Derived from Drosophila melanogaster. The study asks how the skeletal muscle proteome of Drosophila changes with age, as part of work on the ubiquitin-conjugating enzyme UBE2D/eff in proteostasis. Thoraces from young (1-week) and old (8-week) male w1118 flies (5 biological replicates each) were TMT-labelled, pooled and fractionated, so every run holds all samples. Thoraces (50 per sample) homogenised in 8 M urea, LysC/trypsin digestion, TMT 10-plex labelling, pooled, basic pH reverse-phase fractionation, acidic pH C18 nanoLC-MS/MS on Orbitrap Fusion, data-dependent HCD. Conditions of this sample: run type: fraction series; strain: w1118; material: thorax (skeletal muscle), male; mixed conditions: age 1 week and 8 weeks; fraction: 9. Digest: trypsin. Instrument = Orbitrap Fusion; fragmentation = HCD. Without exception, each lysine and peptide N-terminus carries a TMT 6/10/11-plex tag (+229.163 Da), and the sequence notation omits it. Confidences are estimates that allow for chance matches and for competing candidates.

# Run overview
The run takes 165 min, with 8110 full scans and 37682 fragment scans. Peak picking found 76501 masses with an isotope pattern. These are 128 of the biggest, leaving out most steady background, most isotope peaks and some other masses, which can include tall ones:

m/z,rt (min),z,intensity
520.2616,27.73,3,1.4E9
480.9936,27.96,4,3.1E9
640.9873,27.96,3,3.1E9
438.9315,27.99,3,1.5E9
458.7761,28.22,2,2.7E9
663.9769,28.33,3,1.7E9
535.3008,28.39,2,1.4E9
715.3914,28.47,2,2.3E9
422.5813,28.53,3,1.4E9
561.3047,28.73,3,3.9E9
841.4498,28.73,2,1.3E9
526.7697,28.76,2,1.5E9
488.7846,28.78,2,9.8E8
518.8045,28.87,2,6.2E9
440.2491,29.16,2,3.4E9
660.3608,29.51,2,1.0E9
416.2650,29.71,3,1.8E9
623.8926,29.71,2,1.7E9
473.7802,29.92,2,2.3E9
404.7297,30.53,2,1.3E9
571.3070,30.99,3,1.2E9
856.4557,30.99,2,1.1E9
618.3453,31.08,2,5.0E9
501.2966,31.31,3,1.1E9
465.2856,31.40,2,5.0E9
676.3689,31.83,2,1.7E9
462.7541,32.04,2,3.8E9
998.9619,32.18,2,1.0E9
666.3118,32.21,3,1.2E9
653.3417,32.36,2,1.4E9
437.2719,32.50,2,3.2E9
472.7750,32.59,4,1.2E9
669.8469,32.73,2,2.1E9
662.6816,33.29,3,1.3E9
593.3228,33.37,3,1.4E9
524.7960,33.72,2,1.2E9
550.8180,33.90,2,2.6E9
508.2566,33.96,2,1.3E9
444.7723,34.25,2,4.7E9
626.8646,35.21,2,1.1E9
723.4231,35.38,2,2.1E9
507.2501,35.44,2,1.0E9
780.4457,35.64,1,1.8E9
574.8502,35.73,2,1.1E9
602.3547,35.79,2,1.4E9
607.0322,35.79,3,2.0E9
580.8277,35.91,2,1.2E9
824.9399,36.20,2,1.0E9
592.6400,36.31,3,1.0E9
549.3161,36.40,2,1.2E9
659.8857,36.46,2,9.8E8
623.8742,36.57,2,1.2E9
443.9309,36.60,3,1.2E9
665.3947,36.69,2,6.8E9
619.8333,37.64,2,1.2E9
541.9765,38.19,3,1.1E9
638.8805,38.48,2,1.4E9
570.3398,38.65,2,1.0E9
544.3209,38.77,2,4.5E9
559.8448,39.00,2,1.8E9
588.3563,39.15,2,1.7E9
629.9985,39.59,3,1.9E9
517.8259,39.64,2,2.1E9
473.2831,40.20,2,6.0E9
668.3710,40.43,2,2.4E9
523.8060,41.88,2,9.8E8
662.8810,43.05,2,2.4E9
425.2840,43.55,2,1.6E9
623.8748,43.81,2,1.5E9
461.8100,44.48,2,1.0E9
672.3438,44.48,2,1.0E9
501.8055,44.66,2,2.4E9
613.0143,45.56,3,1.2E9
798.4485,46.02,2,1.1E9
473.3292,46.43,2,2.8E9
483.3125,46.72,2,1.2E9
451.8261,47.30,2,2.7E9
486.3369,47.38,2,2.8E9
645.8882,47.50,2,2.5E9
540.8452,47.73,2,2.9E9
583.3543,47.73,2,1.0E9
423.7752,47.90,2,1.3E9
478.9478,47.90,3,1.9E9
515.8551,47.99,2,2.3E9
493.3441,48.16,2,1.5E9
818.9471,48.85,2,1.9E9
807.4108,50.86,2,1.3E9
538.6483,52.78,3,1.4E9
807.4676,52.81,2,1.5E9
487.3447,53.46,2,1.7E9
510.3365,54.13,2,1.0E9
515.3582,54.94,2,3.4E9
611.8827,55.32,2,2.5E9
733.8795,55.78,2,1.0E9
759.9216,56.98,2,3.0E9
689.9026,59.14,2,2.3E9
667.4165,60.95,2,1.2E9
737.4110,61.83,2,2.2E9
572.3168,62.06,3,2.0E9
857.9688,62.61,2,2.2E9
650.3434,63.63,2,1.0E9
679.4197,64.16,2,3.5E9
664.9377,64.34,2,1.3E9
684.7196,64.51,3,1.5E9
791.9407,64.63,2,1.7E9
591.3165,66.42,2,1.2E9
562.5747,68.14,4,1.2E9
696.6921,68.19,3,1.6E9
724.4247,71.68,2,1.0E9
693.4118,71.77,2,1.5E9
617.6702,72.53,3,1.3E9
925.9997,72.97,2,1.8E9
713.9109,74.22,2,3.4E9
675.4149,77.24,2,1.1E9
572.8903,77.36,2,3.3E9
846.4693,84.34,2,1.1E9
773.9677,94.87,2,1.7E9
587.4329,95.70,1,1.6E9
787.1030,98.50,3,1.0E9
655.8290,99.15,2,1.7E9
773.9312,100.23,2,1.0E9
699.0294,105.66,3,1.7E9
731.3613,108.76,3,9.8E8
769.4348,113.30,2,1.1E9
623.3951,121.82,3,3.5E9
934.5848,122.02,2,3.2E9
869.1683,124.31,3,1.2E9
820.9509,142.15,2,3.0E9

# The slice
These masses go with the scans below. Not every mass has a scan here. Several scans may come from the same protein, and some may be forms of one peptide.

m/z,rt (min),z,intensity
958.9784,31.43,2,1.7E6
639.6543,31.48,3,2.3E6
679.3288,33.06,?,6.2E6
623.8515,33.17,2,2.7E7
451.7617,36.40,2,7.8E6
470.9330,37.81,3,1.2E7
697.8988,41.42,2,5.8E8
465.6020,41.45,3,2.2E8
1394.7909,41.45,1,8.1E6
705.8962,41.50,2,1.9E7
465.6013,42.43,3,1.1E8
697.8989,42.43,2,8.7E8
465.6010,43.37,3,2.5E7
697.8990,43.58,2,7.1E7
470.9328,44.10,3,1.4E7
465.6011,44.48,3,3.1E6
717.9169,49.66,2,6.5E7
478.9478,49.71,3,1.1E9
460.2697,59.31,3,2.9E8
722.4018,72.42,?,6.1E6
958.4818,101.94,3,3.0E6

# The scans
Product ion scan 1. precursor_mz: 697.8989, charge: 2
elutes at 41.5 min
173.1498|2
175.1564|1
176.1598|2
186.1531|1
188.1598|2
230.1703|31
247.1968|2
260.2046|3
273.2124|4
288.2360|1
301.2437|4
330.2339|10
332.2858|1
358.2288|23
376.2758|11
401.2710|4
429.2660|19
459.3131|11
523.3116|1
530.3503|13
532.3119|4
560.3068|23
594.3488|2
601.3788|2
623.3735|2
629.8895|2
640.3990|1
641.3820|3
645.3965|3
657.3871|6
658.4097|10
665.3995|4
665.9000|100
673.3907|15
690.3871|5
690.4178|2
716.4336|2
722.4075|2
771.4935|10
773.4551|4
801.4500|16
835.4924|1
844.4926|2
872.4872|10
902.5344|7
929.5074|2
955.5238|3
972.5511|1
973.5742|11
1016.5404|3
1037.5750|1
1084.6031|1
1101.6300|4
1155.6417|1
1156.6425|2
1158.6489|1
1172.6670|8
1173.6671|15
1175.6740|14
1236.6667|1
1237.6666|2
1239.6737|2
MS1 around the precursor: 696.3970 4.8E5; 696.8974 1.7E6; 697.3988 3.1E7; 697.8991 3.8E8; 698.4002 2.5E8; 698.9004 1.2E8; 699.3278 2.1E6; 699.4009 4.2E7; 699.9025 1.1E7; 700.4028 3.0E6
Likeliest peptide: QAMLQAM[Oxidation]K - 99%
Matched peaks: 376.2758 = y1+ | 523.3116 = y2+ | 594.3488 = y3+ | 722.4075 = y4+ | 835.4924 = y5+ | 1037.5750 = y7+ | 358.2288 = b1+ | 429.2660 = b2+ | 560.3068 = b3+ | 673.3907 = b4+ | 801.4500 = b5+ | 872.4872 = b6+ | 459.3131 = y2-CH4SO+ | 530.3503 = y3-CH4SO+ | 658.4097 = y4-CH4SO+ | 771.4935 = y5-CH4SO+ | 902.5344 = y6-CH4SO+ | 973.5742 = y7-CH4SO+ | 955.5238 = b7-CH4SO+ | 330.2339 = a1+ | 401.2710 = a2+ | 532.3119 = a3+ | 645.3965 = a4+ | 773.4551 = a5+ | 844.4926 = a6+ | 665.9000 = prec-CH4SO++ | 230.1703 = tag ion

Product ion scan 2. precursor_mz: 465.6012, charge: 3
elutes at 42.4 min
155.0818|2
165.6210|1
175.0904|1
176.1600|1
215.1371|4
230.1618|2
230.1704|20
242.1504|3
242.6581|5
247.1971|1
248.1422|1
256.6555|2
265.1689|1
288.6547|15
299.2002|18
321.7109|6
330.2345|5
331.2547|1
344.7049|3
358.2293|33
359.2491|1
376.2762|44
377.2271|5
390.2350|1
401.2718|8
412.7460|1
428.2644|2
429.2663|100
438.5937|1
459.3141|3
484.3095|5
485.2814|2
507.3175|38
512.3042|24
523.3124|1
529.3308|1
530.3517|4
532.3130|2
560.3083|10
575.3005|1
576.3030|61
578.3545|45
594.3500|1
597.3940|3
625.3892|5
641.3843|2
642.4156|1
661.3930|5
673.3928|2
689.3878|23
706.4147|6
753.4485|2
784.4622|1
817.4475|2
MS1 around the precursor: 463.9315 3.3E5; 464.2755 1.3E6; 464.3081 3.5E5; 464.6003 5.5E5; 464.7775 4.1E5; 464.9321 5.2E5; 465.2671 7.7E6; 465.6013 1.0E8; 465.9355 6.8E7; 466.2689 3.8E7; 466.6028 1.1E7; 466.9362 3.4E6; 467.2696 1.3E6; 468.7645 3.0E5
Same neutral mass as scan 1, in a different charge state. A modification may sit on another residue here, which would move the fragments between the two sites. Shared peaks include scan 1's b1+, b2+ and y1+.
Likeliest peptide: QAM[Oxidation]LQAMK - 99%
Matched peaks: 376.2762 = y1+ | 507.3175 = y2+ | 578.3545 = y3+ | 706.4147 = y4+ | 358.2293 = b1+ | 429.2663 = b2+ | 576.3030 = b3+ | 689.3878 = b4+ | 817.4475 = b5+ | 359.2491 = y1-NH3+ | 512.3042 = b3-CH4SO+ | 625.3892 = b4-CH4SO+ | 753.4485 = b5-CH4SO+ | 330.2345 = a1+ | 401.2718 = a2+ | 661.3930 = a4+ | 242.1504 = internal LQ | 230.1704 = tag ion

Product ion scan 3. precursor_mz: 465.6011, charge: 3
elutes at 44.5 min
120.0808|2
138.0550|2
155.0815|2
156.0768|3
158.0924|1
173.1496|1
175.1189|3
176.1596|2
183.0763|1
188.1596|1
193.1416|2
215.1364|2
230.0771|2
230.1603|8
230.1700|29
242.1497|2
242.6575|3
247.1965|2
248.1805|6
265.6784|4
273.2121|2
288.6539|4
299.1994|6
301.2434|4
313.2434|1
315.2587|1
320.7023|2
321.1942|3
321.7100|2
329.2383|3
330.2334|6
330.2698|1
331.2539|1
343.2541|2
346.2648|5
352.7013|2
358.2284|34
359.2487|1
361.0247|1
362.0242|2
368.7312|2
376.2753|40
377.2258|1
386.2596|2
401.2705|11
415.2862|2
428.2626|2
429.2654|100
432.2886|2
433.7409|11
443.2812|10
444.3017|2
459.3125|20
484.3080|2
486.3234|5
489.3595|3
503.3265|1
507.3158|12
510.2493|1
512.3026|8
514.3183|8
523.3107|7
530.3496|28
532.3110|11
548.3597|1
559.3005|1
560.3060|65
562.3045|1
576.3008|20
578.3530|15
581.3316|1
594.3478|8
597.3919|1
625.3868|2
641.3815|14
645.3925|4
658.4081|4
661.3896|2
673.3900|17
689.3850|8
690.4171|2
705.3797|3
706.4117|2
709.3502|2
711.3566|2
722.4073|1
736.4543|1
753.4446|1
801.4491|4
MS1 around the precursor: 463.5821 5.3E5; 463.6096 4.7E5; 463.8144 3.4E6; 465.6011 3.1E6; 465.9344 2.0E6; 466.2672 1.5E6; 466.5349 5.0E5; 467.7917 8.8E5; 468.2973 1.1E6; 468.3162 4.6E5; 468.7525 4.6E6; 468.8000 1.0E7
The same precursor as scan 2, but 2 min later. A modification may sit on another residue here, which would move the fragments between the two sites. Shared peaks include that scan's b1+, b2+ and y1+.
Likeliest peptide: QAMLQAM[Oxidation]K - 95%
Matched peaks: 376.2753 = y1+ | 523.3107 = y2+ | 594.3478 = y3+ | 722.4073 = y4+ | 358.2284 = b1+ | 429.2654 = b2+ | 560.3060 = b3+ | 673.3900 = b4+ | 801.4491 = b5+ | 359.2487 = y1-NH3+ | 459.3125 = y2-CH4SO+ | 530.3496 = y3-CH4SO+ | 658.4081 = y4-CH4SO+ | 705.3797 = y4-NH3+ | 330.2334 = a1+ | 401.2705 = a2+ | 532.3110 = a3+ | 645.3925 = a4+ | 242.1497 = internal LQ | 230.1700 = tag ion

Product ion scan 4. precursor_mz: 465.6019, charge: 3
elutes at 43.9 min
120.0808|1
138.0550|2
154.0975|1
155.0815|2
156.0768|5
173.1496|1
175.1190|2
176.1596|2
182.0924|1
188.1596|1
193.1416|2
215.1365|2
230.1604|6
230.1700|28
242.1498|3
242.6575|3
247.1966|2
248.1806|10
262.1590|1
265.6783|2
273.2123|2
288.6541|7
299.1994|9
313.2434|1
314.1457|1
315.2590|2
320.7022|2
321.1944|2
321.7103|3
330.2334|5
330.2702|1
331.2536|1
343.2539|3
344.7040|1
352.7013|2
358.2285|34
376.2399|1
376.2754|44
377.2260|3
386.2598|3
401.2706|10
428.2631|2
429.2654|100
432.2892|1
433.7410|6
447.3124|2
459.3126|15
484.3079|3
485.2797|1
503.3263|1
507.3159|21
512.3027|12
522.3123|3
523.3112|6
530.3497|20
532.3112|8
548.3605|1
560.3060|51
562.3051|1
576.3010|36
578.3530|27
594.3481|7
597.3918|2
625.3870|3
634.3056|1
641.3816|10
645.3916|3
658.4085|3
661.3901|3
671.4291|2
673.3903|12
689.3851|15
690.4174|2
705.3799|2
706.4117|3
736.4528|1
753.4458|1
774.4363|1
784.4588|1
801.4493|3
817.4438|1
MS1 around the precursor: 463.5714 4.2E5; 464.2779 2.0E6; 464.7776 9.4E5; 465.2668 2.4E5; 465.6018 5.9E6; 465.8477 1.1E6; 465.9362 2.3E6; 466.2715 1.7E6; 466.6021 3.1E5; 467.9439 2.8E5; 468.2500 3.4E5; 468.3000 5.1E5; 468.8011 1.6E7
Same neutral mass as scan 1, at another charge, but 2 min later. A modification may sit on another residue here, which would move the fragments between the two sites. Recurring here: scan 1's b1+, b2+ and y1+.
Likeliest peptide: QAM[Oxidation]LQAMK - 70%; QAMLQAM[Oxidation]K - 25%
Matched peaks (best match): 376.2754 = y1+ | 507.3159 = y2+ | 578.3530 = y3+ | 706.4117 = y4+ | 358.2285 = b1+ | 429.2654 = b2+ | 576.3010 = b3+ | 689.3851 = b4+ | 817.4438 = b5+ | 512.3027 = b3-CH4SO+ | 625.3870 = b4-CH4SO+ | 753.4458 = b5-CH4SO+ | 330.2334 = a1+ | 401.2706 = a2+ | 661.3901 = a4+ | 242.1498 = internal LQ | 230.1700 = tag ion

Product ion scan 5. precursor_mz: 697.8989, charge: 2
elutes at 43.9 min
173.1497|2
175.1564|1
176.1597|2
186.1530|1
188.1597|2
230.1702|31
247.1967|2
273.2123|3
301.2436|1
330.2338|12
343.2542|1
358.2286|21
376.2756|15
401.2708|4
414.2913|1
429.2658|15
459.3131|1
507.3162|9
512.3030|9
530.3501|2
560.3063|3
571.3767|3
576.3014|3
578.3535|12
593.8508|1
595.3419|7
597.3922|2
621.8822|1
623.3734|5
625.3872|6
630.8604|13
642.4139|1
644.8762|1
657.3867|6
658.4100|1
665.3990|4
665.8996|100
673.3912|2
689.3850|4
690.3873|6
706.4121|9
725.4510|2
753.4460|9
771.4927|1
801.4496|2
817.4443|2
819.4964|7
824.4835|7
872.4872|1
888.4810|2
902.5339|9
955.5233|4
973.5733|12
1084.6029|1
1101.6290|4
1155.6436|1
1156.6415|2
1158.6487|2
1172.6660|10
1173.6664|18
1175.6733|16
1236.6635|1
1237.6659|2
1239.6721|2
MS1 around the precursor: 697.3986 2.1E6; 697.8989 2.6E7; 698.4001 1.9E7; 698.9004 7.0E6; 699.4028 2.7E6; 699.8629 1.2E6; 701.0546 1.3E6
Same precursor as scan 1, but 2 min later. A modification may sit on another residue here, which would move the fragments between the two sites. Recurring here: that scan's b1+, b2+ and y1+.
Likeliest peptide: QAM[Oxidation]LQAMK - 99%
Matched peaks: 376.2756 = y1+ | 507.3162 = y2+ | 578.3535 = y3+ | 706.4121 = y4+ | 819.4964 = y5+ | 358.2286 = b1+ | 429.2658 = b2+ | 576.3014 = b3+ | 689.3850 = b4+ | 817.4443 = b5+ | 888.4810 = b6+ | 902.5339 = y6-CH4SO+ | 973.5733 = y7-CH4SO+ | 512.3030 = b3-CH4SO+ | 625.3872 = b4-CH4SO+ | 753.4460 = b5-CH4SO+ | 824.4835 = b6-CH4SO+ | 955.5233 = b7-CH4SO+ | 330.2338 = a1+ | 401.2708 = a2+ | 665.8996 = prec-CH4SO++ | 230.1702 = tag ion

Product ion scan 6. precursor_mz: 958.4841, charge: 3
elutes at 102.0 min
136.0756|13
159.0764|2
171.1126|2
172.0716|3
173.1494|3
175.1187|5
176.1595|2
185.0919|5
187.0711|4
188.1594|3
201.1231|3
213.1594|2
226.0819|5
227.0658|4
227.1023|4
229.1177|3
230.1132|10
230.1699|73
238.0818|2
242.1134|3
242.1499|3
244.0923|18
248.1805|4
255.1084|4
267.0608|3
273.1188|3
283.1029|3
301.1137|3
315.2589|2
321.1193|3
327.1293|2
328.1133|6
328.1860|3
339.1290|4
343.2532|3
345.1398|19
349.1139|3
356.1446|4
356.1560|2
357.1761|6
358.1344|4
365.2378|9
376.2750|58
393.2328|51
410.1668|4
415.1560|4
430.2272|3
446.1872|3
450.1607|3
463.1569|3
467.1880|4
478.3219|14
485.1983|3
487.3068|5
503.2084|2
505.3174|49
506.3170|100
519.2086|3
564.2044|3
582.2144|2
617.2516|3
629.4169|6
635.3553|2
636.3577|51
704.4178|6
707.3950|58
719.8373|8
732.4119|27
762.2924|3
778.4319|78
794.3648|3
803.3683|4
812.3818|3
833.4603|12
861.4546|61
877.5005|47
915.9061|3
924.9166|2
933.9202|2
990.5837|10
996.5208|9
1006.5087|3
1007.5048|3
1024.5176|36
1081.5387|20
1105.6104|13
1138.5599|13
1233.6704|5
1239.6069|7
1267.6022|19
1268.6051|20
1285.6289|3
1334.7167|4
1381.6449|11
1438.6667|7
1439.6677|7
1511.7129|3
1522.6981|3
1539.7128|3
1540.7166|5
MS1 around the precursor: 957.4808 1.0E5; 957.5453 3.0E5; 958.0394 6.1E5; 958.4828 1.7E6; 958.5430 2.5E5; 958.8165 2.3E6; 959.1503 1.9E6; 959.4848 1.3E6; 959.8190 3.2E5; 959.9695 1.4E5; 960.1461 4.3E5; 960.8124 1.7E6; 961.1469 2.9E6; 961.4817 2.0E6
Likeliest peptide: YLPEEYGGENGTTQDIVAAMEK - 99%
Matched peaks: 376.2750 = y1+ | 505.3174 = y2+ | 636.3577 = y3+ | 707.3950 = y4+ | 778.4319 = y5+ | 877.5005 = y6+ | 990.5837 = y7+ | 1105.6104 = y8+ | 1233.6704 = y9+ | 1334.7167 = y10+ | 393.2328 = b1+ | 506.3170 = b2+ | 732.4119 = b4+ | 861.4546 = b5+ | 1024.5176 = b6+ | 1081.5387 = b7+ | 1138.5599 = b8+ | 1267.6022 = b9+ | 1381.6449 = b10+ | 1438.6667 = b11+ | 1539.7128 = b12+ | 487.3068 = y2-H2O+ | 1006.5087 = b6-H2O+ | 1522.6981 = b12-NH3+ | 365.2378 = a1+ | 478.3219 = a2+ | 704.4178 = a4+ | 833.4603 = a5+ | 996.5208 = a6+ | 1239.6069 = a9+ | 1511.7129 = a12+ | 159.0764 = internal GT | 171.1126 = internal VA | 172.0716 = internal NG | 187.0711 = internal GE | 201.1231 = internal DI-CO | 213.1594 = internal IV | 226.0819 = internal EN-H2O | 227.1023 = internal PE | 229.1177 = internal DI | 230.1132 = internal TQ | 242.1499 = internal VAA | 244.0923 = internal EN | 255.1084 = internal NGT-H2O | 273.1188 = internal NGT | 283.1029 = internal GEN-H2O | 301.1137 = internal GEN | 327.1293 = internal TQD-H2O | 328.1860 = internal DIV | 345.1398 = internal TQD | 356.1446 = internal PEE | 357.1761 = internal QDI | 358.1344 = internal GGEN | 446.1872 = internal TTQD | 519.2086 = internal PEEY | 136.0756 = immonium Y | 230.1699 = tag ion | 1007.5048 = b6-H2O+ iso1 | 1268.6051 = b9+ iso1 | 1439.6677 = b11+ iso1 | 1540.7166 = b12+ iso1

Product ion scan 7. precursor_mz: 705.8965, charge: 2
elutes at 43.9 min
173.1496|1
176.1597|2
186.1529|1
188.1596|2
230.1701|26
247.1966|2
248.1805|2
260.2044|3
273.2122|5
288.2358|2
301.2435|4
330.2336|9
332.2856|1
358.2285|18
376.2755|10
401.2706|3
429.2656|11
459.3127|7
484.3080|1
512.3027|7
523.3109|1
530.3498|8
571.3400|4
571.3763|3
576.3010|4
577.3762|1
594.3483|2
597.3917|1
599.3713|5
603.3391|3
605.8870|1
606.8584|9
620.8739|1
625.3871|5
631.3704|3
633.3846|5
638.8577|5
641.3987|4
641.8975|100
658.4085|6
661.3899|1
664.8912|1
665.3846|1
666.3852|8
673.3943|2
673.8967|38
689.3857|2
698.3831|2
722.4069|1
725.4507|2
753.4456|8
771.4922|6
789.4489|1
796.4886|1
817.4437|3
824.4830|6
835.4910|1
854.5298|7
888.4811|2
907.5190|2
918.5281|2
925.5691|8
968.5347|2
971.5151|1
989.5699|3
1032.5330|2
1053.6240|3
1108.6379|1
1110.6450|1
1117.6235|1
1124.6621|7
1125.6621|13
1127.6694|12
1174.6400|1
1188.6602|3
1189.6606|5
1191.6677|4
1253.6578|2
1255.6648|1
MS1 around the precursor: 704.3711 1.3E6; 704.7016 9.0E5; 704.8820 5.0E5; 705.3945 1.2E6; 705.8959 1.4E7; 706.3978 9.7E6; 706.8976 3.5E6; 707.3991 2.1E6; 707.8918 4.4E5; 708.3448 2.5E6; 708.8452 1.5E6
Against scan 1, this peptide measures about 16.00 Da heavier. Recurring here: that scan's b1+, b2+, y1+, y2+, y3+, y4+ and y5+. Shifted by that mass: scan 1's b3+ to 576.3010, b4+ to 689.3857, b5+ to 817.4437, b6+ to 888.4811.
Likeliest peptide: QAM[Oxidation]LQAM[Oxidation]K - 90%
Matched peaks: 376.2755 = y1+ | 523.3109 = y2+ | 594.3483 = y3+ | 722.4069 = y4+ | 835.4910 = y5+ | 358.2285 = b1+ | 429.2656 = b2+ | 576.3010 = b3+ | 689.3857 = b4+ | 817.4437 = b5+ | 888.4811 = b6+ | 459.3127 = y2-CH4SO+ | 530.3498 = y3-CH4SO+ | 658.4085 = y4-CH4SO+ | 771.4922 = y5-CH4SO+ | 918.5281 = y6-CH4SO+ | 989.5699 = y7-CH4SO+ | 512.3027 = b3-CH4SO+ | 625.3871 = b4-CH4SO+ | 753.4456 = b5-CH4SO+ | 824.4830 = b6-CH4SO+ | 971.5151 = b7-CH4SO+ | 330.2336 = a1+ | 401.2706 = a2+ | 661.3899 = a4+ | 789.4489 = a5+ | 673.8967 = prec-CH4SO++ | 230.1701 = tag ion

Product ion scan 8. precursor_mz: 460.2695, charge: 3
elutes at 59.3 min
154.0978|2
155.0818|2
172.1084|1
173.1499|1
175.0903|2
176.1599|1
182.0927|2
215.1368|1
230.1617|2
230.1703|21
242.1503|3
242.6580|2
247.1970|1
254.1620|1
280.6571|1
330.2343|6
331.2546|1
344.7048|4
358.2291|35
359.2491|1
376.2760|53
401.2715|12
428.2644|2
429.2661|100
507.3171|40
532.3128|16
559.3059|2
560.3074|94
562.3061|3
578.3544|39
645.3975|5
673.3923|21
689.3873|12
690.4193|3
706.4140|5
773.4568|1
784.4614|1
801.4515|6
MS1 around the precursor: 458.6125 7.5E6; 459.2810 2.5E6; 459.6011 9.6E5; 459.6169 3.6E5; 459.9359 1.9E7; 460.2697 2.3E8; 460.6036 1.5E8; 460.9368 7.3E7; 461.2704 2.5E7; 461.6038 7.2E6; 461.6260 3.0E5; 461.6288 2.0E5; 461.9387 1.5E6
Compared with scan 3, the neutral mass is about 15.99 Da lighter. The peaks in common include that scan's b1+, b2+, b3+, b4+, b5+ and y1+. Moved by the same mass: that scan's y2+ to 507.3171, y3+ to 578.3544, y4+ to 706.4140.
Likeliest peptide: QAMLQAMK - 99%
Matched peaks: 376.2760 = y1+ | 507.3171 = y2+ | 254.1620 = y2++ | 578.3544 = y3+ | 706.4140 = y4+ | 358.2291 = b1+ | 429.2661 = b2+ | 560.3074 = b3+ | 673.3923 = b4+ | 801.4515 = b5+ | 359.2491 = y1-NH3+ | 689.3873 = y4-NH3+ | 330.2343 = a1+ | 401.2715 = a2+ | 532.3128 = a3+ | 645.3975 = a4+ | 773.4568 = a5+ | 242.1503 = internal LQ | 230.1703 = tag ion

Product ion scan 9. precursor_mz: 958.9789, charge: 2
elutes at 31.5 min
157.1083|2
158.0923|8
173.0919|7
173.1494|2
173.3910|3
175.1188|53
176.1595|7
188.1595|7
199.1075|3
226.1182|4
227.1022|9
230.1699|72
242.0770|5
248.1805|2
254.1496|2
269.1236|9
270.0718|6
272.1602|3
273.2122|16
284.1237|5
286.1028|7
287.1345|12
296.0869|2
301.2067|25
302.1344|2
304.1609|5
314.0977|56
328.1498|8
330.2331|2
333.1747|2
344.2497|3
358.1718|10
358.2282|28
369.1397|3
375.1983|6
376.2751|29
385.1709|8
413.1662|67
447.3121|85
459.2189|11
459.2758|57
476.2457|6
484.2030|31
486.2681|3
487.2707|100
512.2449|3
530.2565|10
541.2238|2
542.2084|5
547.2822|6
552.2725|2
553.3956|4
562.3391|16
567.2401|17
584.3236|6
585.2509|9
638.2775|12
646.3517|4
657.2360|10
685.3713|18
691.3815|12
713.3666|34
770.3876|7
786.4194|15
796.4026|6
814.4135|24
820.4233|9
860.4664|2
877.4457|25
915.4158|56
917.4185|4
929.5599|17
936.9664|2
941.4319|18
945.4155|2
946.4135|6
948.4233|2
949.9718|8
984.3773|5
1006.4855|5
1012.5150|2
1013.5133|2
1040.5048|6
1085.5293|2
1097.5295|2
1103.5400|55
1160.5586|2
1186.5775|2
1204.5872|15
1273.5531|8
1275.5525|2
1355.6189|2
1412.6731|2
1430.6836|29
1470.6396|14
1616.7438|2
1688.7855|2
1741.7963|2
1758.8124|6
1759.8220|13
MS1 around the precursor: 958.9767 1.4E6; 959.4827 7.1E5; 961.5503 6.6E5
Likeliest peptide: AGEPETPEGEEDAK - 99%
Matched peaks: 376.2751 = y1+ | 447.3121 = y2+ | 562.3391 = y3+ | 691.3815 = y4+ | 820.4233 = y5+ | 877.4457 = y6+ | 1006.4855 = y7+ | 1103.5400 = y8+ | 552.2725 = y8++ | 1204.5872 = y9+ | 1430.6836 = y11+ | 1616.7438 = y13+ | 301.2067 = b1+ | 358.2282 = b2+ | 487.2707 = b3+ | 584.3236 = b4+ | 713.3666 = b5+ | 814.4135 = b6+ | 1040.5048 = b8+ | 1097.5295 = b9+ | 1355.6189 = b11+ | 1470.6396 = b12+ | 1085.5293 = y8-H2O+ | 1186.5775 = y9-H2O+ | 1412.6731 = y11-H2O+ | 796.4026 = b6-H2O+ | 273.2122 = a1+ | 330.2331 = a2+ | 459.2758 = a3+ | 685.3713 = a5+ | 786.4194 = a6+ | 1012.5150 = a8+ | 949.9718 = prec-H2O++ | 199.1075 = internal TP | 227.1022 = internal EP | 284.1237 = internal GEP | 328.1498 = internal PET | 385.1709 = internal TPEG | 413.1662 = internal GEPE | 542.2084 = internal PEGEE | 657.2360 = internal PEGEED | 230.1699 = tag ion | 1013.5133 = a8+ iso1

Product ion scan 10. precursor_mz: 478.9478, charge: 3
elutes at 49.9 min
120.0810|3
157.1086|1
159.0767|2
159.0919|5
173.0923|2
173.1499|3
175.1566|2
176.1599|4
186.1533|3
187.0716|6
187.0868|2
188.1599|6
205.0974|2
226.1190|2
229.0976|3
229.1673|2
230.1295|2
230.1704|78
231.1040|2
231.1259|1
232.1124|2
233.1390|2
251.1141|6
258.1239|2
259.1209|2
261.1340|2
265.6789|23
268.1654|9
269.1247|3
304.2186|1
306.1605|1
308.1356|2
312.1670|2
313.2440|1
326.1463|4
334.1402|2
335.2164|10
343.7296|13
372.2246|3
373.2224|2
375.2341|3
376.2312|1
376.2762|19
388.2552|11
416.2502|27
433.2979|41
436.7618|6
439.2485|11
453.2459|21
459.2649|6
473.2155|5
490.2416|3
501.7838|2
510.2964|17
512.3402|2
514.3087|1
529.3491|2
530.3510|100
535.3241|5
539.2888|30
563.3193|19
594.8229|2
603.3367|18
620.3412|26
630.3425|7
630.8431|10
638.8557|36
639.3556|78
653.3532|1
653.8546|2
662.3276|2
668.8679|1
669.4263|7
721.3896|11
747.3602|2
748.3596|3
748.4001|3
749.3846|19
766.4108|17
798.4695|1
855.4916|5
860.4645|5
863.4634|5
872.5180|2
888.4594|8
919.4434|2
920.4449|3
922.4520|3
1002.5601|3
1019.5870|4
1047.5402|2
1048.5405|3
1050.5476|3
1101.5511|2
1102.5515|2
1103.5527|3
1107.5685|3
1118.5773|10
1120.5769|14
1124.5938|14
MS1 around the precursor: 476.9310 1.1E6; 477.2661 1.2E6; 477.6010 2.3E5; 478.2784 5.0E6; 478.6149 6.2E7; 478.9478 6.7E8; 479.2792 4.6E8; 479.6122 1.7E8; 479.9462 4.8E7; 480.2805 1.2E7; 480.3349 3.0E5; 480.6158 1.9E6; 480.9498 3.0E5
Likeliest peptide: WFGERPGK - 99%
Matched peaks: 376.2762 = y1+ | 433.2979 = y2+ | 530.3510 = y3+ | 265.6789 = y3++ | 343.7296 = y4++ | 872.5180 = y6+ | 436.7618 = y6++ | 1019.5870 = y7+ | 510.2964 = y7++ | 416.2502 = b1+ | 563.3193 = b2+ | 620.3412 = b3+ | 749.3846 = b4+ | 453.2459 = b5++ | 512.3402 = y3-H2O+ | 669.4263 = y4-NH3+ | 335.2164 = y4-NH3++ | 798.4695 = y5-NH3+ | 855.4916 = y6-NH3+ | 1002.5601 = y7-NH3+ | 501.7838 = y7-NH3++ | 888.4594 = b5-NH3+ | 388.2552 = a1+ | 535.3241 = a2+ | 721.3896 = a4+ | 159.0767 = internal GE-CO | 187.0716 = internal GE | 205.0974 = internal FG | 334.1402 = internal FGE | 490.2416 = internal FGER | 120.0810 = immonium F | 159.0919 = immonium W | 230.1704 = tag ion

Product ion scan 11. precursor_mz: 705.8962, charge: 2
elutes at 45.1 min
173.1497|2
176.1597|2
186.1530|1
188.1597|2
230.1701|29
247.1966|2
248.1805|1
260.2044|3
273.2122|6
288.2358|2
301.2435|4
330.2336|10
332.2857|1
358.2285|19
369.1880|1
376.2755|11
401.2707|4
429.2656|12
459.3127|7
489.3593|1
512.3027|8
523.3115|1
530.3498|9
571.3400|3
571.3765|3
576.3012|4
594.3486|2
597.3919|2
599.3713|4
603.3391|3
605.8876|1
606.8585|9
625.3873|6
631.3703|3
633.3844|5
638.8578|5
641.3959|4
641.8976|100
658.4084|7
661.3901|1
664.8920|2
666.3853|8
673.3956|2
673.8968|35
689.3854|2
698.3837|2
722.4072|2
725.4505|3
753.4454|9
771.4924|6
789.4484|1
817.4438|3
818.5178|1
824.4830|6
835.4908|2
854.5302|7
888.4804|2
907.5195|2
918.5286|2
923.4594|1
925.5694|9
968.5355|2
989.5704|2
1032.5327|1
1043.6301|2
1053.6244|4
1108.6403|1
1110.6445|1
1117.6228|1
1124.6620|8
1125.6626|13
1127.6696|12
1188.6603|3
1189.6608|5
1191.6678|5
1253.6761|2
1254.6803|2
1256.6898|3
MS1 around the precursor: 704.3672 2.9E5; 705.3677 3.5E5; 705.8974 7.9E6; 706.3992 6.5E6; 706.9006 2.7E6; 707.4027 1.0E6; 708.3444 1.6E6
Same precursor as scan 7. Shared peaks include scan 7's b4+, b5+, b6+, y1+, y2+, y3+, y4+ and y5+.
Likeliest peptide: QAM[Oxidation]LQAM[Oxidation]K - 99%
Matched peaks: 376.2755 = y1+ | 523.3115 = y2+ | 594.3486 = y3+ | 722.4072 = y4+ | 835.4908 = y5+ | 358.2285 = b1+ | 429.2656 = b2+ | 576.3012 = b3+ | 689.3854 = b4+ | 817.4438 = b5+ | 888.4804 = b6+ | 459.3127 = y2-CH4SO+ | 530.3498 = y3-CH4SO+ | 658.4084 = y4-CH4SO+ | 771.4924 = y5-CH4SO+ | 918.5286 = y6-CH4SO+ | 989.5704 = y7-CH4SO+ | 512.3027 = b3-CH4SO+ | 625.3873 = b4-CH4SO+ | 753.4454 = b5-CH4SO+ | 824.4830 = b6-CH4SO+ | 330.2336 = a1+ | 401.2707 = a2+ | 661.3901 = a4+ | 789.4484 = a5+ | 673.8968 = prec-CH4SO++ | 230.1701 = tag ion

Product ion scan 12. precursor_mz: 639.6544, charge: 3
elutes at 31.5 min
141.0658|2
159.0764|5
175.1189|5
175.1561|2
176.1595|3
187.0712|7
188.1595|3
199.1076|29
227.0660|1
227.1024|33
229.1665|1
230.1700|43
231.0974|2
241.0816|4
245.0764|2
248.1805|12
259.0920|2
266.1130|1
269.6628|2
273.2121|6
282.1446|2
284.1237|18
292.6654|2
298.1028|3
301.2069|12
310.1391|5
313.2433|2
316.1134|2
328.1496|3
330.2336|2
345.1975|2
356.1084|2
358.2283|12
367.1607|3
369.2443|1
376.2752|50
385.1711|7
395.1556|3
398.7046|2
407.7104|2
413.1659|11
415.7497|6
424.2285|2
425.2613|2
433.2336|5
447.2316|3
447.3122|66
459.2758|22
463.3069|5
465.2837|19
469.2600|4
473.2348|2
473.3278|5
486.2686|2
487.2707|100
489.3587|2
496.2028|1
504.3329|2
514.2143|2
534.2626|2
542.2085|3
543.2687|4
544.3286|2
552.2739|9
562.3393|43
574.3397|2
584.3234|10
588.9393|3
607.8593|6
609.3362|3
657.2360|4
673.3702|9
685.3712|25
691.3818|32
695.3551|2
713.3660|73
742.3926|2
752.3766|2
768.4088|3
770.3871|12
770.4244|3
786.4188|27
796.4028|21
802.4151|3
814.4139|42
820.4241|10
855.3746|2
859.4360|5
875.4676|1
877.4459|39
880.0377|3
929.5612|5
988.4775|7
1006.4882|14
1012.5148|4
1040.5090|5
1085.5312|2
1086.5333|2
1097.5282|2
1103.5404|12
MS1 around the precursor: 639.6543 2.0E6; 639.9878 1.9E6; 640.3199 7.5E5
Same neutral mass as scan 9, at another charge and at about the same time. Shared peaks include that scan's y2+, y3+, y4+, y5+, y6+, y7+, y8+ and y8++.
Likeliest peptide: AGEPETPEGEEDAK - 99%
Matched peaks: 376.2752 = y1+ | 447.3122 = y2+ | 562.3393 = y3+ | 691.3818 = y4+ | 820.4241 = y5+ | 877.4459 = y6+ | 1006.4882 = y7+ | 1103.5404 = y8+ | 552.2739 = y8++ | 301.2069 = b1+ | 358.2283 = b2+ | 487.2707 = b3+ | 584.3234 = b4+ | 713.3660 = b5+ | 814.4139 = b6+ | 1040.5090 = b8+ | 1097.5282 = b9+ | 544.3286 = y3-H2O+ | 673.3702 = y4-H2O+ | 802.4151 = y5-H2O+ | 859.4360 = y6-H2O+ | 988.4775 = y7-H2O+ | 1085.5312 = y8-H2O+ | 543.2687 = y8-H2O++ | 469.2600 = b3-H2O+ | 695.3551 = b5-H2O+ | 796.4028 = b6-H2O+ | 273.2121 = a1+ | 330.2336 = a2+ | 459.2758 = a3+ | 685.3712 = a5+ | 786.4188 = a6+ | 1012.5148 = a8+ | 159.0764 = internal GE-CO | 187.0712 = internal GE | 199.1076 = internal TP | 227.0660 = internal ED-H2O | 227.1024 = internal EP | 231.0974 = internal ET | 241.0816 = internal EE-H2O | 245.0764 = internal ED | 259.0920 = internal EE | 266.1130 = internal GEP-H2O | 284.1237 = internal GEP | 298.1028 = internal EGE-H2O | 310.1391 = internal PET-H2O | 316.1134 = internal EGE | 328.1496 = internal PET | 385.1711 = internal TPEG | 413.1659 = internal GEPE | 542.2085 = internal PEGEE | 657.2360 = internal PEGEED | 230.1700 = tag ion | 1086.5333 = y8-H2O+ iso1

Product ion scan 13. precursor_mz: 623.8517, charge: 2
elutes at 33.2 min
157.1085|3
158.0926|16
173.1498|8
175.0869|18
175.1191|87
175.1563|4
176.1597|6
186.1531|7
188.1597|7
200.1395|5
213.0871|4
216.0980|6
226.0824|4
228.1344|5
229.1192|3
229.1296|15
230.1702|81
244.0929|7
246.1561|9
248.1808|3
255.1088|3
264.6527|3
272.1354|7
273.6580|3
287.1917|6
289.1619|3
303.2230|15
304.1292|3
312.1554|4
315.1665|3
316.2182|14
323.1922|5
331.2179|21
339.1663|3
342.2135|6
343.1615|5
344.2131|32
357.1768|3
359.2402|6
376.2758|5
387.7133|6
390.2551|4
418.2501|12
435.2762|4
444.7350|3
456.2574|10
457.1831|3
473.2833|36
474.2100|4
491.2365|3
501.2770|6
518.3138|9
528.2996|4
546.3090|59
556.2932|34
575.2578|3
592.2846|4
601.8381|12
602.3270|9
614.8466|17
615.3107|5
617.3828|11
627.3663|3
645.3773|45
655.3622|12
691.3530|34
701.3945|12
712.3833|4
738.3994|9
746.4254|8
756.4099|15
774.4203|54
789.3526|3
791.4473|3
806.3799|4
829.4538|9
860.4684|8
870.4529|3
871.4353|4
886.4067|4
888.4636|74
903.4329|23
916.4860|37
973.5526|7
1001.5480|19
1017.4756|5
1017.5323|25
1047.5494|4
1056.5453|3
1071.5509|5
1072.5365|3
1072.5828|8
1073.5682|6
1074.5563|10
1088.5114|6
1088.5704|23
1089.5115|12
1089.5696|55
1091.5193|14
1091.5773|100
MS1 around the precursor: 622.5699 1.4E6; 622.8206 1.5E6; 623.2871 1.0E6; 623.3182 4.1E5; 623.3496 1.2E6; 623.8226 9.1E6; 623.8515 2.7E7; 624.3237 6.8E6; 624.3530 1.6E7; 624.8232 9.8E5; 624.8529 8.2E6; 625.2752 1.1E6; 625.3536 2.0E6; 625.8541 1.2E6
Likeliest peptide: TSQVENLAR - 99%
Matched peaks: 175.1191 = y1+ | 246.1561 = y2+ | 359.2402 = y3+ | 473.2833 = y4+ | 602.3270 = y5+ | 701.3945 = y6+ | 829.4538 = y7+ | 916.4860 = y8+ | 331.2179 = b1+ | 418.2501 = b2+ | 546.3090 = b3+ | 645.3773 = b4+ | 774.4203 = b5+ | 888.4636 = b6+ | 1001.5480 = b7+ | 1072.5828 = b8+ | 157.1085 = y1-H2O+ | 158.0926 = y1-NH3+ | 229.1296 = y2-NH3+ | 342.2135 = y3-NH3+ | 456.2574 = y4-NH3+ | 528.2996 = b3-H2O+ | 627.3663 = b4-H2O+ | 756.4099 = b5-H2O+ | 870.4529 = b6-H2O+ | 871.4353 = b6-NH3+ | 303.2230 = a1+ | 390.2551 = a2+ | 518.3138 = a3+ | 617.3828 = a4+ | 746.4254 = a5+ | 860.4684 = a6+ | 973.5526 = a7+ | 614.8466 = prec-H2O++ | 200.1395 = internal QV-CO | 216.0980 = internal SQ | 226.0824 = internal EN-H2O | 228.1344 = internal QV | 229.1192 = internal VE | 244.0929 = internal EN | 315.1665 = internal SQV | 339.1663 = internal QVE-H2O | 343.1615 = internal VEN | 357.1768 = internal QVE | 230.1702 = tag ion

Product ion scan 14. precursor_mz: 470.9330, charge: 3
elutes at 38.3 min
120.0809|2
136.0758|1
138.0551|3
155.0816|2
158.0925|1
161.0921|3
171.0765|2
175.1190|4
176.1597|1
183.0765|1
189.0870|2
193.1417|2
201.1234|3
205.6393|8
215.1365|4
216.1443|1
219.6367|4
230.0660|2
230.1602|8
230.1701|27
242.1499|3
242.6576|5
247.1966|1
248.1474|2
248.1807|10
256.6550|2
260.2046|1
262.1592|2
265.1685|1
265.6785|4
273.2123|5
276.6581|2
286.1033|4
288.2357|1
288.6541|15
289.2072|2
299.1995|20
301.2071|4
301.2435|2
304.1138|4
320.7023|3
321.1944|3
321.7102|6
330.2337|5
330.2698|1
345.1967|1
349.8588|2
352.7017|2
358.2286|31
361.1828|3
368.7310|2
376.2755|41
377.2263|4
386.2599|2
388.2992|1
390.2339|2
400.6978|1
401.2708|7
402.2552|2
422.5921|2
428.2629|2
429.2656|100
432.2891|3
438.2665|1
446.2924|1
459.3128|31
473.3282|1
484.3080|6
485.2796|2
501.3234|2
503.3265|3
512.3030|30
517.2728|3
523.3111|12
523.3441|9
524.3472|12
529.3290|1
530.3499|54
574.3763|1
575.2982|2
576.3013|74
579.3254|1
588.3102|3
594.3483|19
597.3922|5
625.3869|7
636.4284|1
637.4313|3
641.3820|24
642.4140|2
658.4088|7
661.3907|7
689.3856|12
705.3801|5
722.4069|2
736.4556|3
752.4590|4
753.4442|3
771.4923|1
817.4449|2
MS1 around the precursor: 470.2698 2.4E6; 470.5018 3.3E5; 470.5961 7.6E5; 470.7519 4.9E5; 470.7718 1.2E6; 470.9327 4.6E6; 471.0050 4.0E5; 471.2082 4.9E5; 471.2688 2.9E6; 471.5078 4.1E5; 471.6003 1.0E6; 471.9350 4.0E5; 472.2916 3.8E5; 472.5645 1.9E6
Same neutral mass as scan 11, in a different charge state, but 7 min earlier. Recurring here: that scan's b2+, b3+, b4+, b5+, y1+, y2+, y3+ and y4+.
Likeliest peptide: QAM[Oxidation]LQAM[Oxidation]K - 99%
Matched peaks: 376.2755 = y1+ | 523.3111 = y2+ | 262.1592 = y2++ | 594.3483 = y3+ | 722.4069 = y4+ | 358.2286 = b1+ | 429.2656 = b2+ | 576.3013 = b3+ | 689.3856 = b4+ | 817.4449 = b5+ | 459.3128 = y2-CH4SO+ | 230.1602 = y2-CH4SO++ | 530.3499 = y3-CH4SO+ | 658.4088 = y4-CH4SO+ | 705.3801 = y4-NH3+ | 771.4923 = y5-CH4SO+ | 512.3030 = b3-CH4SO+ | 625.3869 = b4-CH4SO+ | 753.4442 = b5-CH4SO+ | 330.2337 = a1+ | 401.2708 = a2+ | 661.3907 = a4+ | 242.1499 = internal LQ | 230.1701 = tag ion

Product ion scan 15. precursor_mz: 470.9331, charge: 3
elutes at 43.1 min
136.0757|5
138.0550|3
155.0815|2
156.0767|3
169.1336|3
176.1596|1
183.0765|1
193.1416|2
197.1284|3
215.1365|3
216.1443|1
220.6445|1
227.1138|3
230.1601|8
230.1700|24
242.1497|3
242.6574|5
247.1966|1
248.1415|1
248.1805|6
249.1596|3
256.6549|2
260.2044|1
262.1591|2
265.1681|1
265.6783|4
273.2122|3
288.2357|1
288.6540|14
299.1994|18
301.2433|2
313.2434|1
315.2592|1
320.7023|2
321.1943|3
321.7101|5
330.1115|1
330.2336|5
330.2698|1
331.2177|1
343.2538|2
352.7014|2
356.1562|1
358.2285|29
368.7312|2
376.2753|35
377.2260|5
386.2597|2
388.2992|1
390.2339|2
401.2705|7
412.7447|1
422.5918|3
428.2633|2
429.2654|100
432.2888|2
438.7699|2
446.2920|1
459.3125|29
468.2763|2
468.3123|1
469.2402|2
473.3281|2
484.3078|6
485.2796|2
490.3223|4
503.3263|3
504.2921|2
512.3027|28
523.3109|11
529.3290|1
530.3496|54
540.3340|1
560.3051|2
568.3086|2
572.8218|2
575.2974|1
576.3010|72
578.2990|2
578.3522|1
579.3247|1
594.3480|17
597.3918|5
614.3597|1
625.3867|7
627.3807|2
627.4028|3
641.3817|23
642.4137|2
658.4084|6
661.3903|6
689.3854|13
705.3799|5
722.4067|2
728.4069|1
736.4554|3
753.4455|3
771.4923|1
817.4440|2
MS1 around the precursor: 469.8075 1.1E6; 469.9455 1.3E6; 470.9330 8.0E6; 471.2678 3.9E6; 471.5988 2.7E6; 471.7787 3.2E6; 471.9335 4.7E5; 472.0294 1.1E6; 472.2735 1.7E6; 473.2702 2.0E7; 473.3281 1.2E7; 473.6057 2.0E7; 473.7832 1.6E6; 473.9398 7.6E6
The same precursor as scan 14, but 5 min later. The peaks in common include that scan's b3+, b4+, b5+, y1+, y2+, y2++, y3+ and y4+.
Likeliest peptide: QAM[Oxidation]LQAM[Oxidation]K - 99%
Matched peaks: 376.2753 = y1+ | 523.3109 = y2+ | 262.1591 = y2++ | 594.3480 = y3+ | 722.4067 = y4+ | 358.2285 = b1+ | 429.2654 = b2+ | 576.3010 = b3+ | 689.3854 = b4+ | 817.4440 = b5+ | 459.3125 = y2-CH4SO+ | 230.1601 = y2-CH4SO++ | 530.3496 = y3-CH4SO+ | 658.4084 = y4-CH4SO+ | 705.3799 = y4-NH3+ | 771.4923 = y5-CH4SO+ | 512.3027 = b3-CH4SO+ | 625.3867 = b4-CH4SO+ | 753.4455 = b5-CH4SO+ | 330.2336 = a1+ | 401.2705 = a2+ | 661.3903 = a4+ | 242.1497 = internal LQ | 230.1700 = tag ion

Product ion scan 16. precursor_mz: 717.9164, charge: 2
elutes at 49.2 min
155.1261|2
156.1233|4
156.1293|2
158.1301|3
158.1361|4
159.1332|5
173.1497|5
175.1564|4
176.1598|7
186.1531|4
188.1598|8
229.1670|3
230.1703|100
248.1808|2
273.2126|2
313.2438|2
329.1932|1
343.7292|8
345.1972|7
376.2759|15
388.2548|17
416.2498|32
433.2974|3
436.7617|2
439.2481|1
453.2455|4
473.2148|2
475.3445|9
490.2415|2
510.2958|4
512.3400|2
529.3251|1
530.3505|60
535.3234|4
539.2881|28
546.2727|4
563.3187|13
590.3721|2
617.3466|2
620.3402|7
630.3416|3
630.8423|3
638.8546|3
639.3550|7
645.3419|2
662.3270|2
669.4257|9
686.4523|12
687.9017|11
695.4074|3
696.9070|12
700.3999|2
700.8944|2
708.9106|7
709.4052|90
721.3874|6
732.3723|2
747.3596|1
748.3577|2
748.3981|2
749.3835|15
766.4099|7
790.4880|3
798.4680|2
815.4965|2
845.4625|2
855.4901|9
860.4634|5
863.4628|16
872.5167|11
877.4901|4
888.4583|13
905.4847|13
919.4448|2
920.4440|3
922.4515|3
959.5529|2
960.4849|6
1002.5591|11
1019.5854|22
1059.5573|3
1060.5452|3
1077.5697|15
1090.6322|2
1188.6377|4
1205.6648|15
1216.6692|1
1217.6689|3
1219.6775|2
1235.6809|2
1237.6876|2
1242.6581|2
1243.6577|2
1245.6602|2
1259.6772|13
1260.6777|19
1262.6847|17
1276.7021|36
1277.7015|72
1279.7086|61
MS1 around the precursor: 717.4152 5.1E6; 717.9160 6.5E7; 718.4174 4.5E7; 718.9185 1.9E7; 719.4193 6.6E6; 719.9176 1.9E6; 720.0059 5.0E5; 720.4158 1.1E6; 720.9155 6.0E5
The same neutral mass as scan 10, in a different charge state. Recurring here: that scan's y1+, y2+, y3+, y4++, y6+, y6++, y7+ and y7++.
Likeliest peptide: WFGERPGK - 99%
Matched peaks: 376.2759 = y1+ | 433.2974 = y2+ | 530.3505 = y3+ | 686.4523 = y4+ | 343.7292 = y4++ | 815.4965 = y5+ | 872.5167 = y6+ | 436.7617 = y6++ | 1019.5854 = y7+ | 510.2958 = y7++ | 416.2498 = b1+ | 563.3187 = b2+ | 620.3402 = b3+ | 749.3835 = b4+ | 905.4847 = b5+ | 453.2455 = b5++ | 1059.5573 = b7+ | 512.3400 = y3-H2O+ | 669.4257 = y4-NH3+ | 798.4680 = y5-NH3+ | 855.4901 = y6-NH3+ | 1002.5591 = y7-NH3+ | 888.4583 = b5-NH3+ | 388.2548 = a1+ | 535.3234 = a2+ | 721.3874 = a4+ | 877.4901 = a5+ | 708.9106 = prec-H2O++ | 709.4052 = prec-NH3++ | 490.2415 = internal FGER | 230.1703 = tag ion

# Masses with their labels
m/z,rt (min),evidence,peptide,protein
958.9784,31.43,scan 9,AGEPETPEGEEDAK,up
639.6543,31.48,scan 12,AGEPETPEGEEDAK,up
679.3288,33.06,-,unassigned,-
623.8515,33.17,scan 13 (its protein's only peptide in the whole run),TSQVENLAR,N-acyl-aliphatic-L-amino acid amidohydrolase (Q9VCQ9) (rests on one peptide)
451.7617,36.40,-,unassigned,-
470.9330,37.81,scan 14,QAM[Oxidation]LQAM[Oxidation]K,up
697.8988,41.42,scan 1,QAMLQAM[Oxidation]K,up
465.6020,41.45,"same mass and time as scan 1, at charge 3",QAMLQAM[Oxidation]K,up
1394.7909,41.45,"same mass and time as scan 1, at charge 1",QAMLQAM[Oxidation]K,up
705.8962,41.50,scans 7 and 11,QAM[Oxidation]LQAM[Oxidation]K,up
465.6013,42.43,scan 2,QAM[Oxidation]LQAMK,up
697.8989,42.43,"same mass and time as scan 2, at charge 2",QAM[Oxidation]LQAMK,up
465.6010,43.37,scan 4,QAM[Oxidation]LQAMK (site uncertain),up
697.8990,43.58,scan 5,QAM[Oxidation]LQAMK,up
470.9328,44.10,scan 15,QAM[Oxidation]LQAM[Oxidation]K,up
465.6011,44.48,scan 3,QAMLQAM[Oxidation]K,up
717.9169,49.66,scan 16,WFGERPGK,up
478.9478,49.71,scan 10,WFGERPGK,up
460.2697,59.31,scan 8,QAMLQAMK,up
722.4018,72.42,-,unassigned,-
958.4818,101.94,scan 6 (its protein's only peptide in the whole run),YLPEEYGGENGTTQDIVAAMEK,LP22879p (Q6NLM7) (rests on one peptide)

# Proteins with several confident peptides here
- Scans 1, 2, 3, 4, 5, 7, 8, 9, 10, 11, 12, 14, 15 and 16: 3 peptides of Troponin T, skeletal muscle (up, P19351). These scans cover residues 130-137, 318-325 and 327-340 of its 397 residues.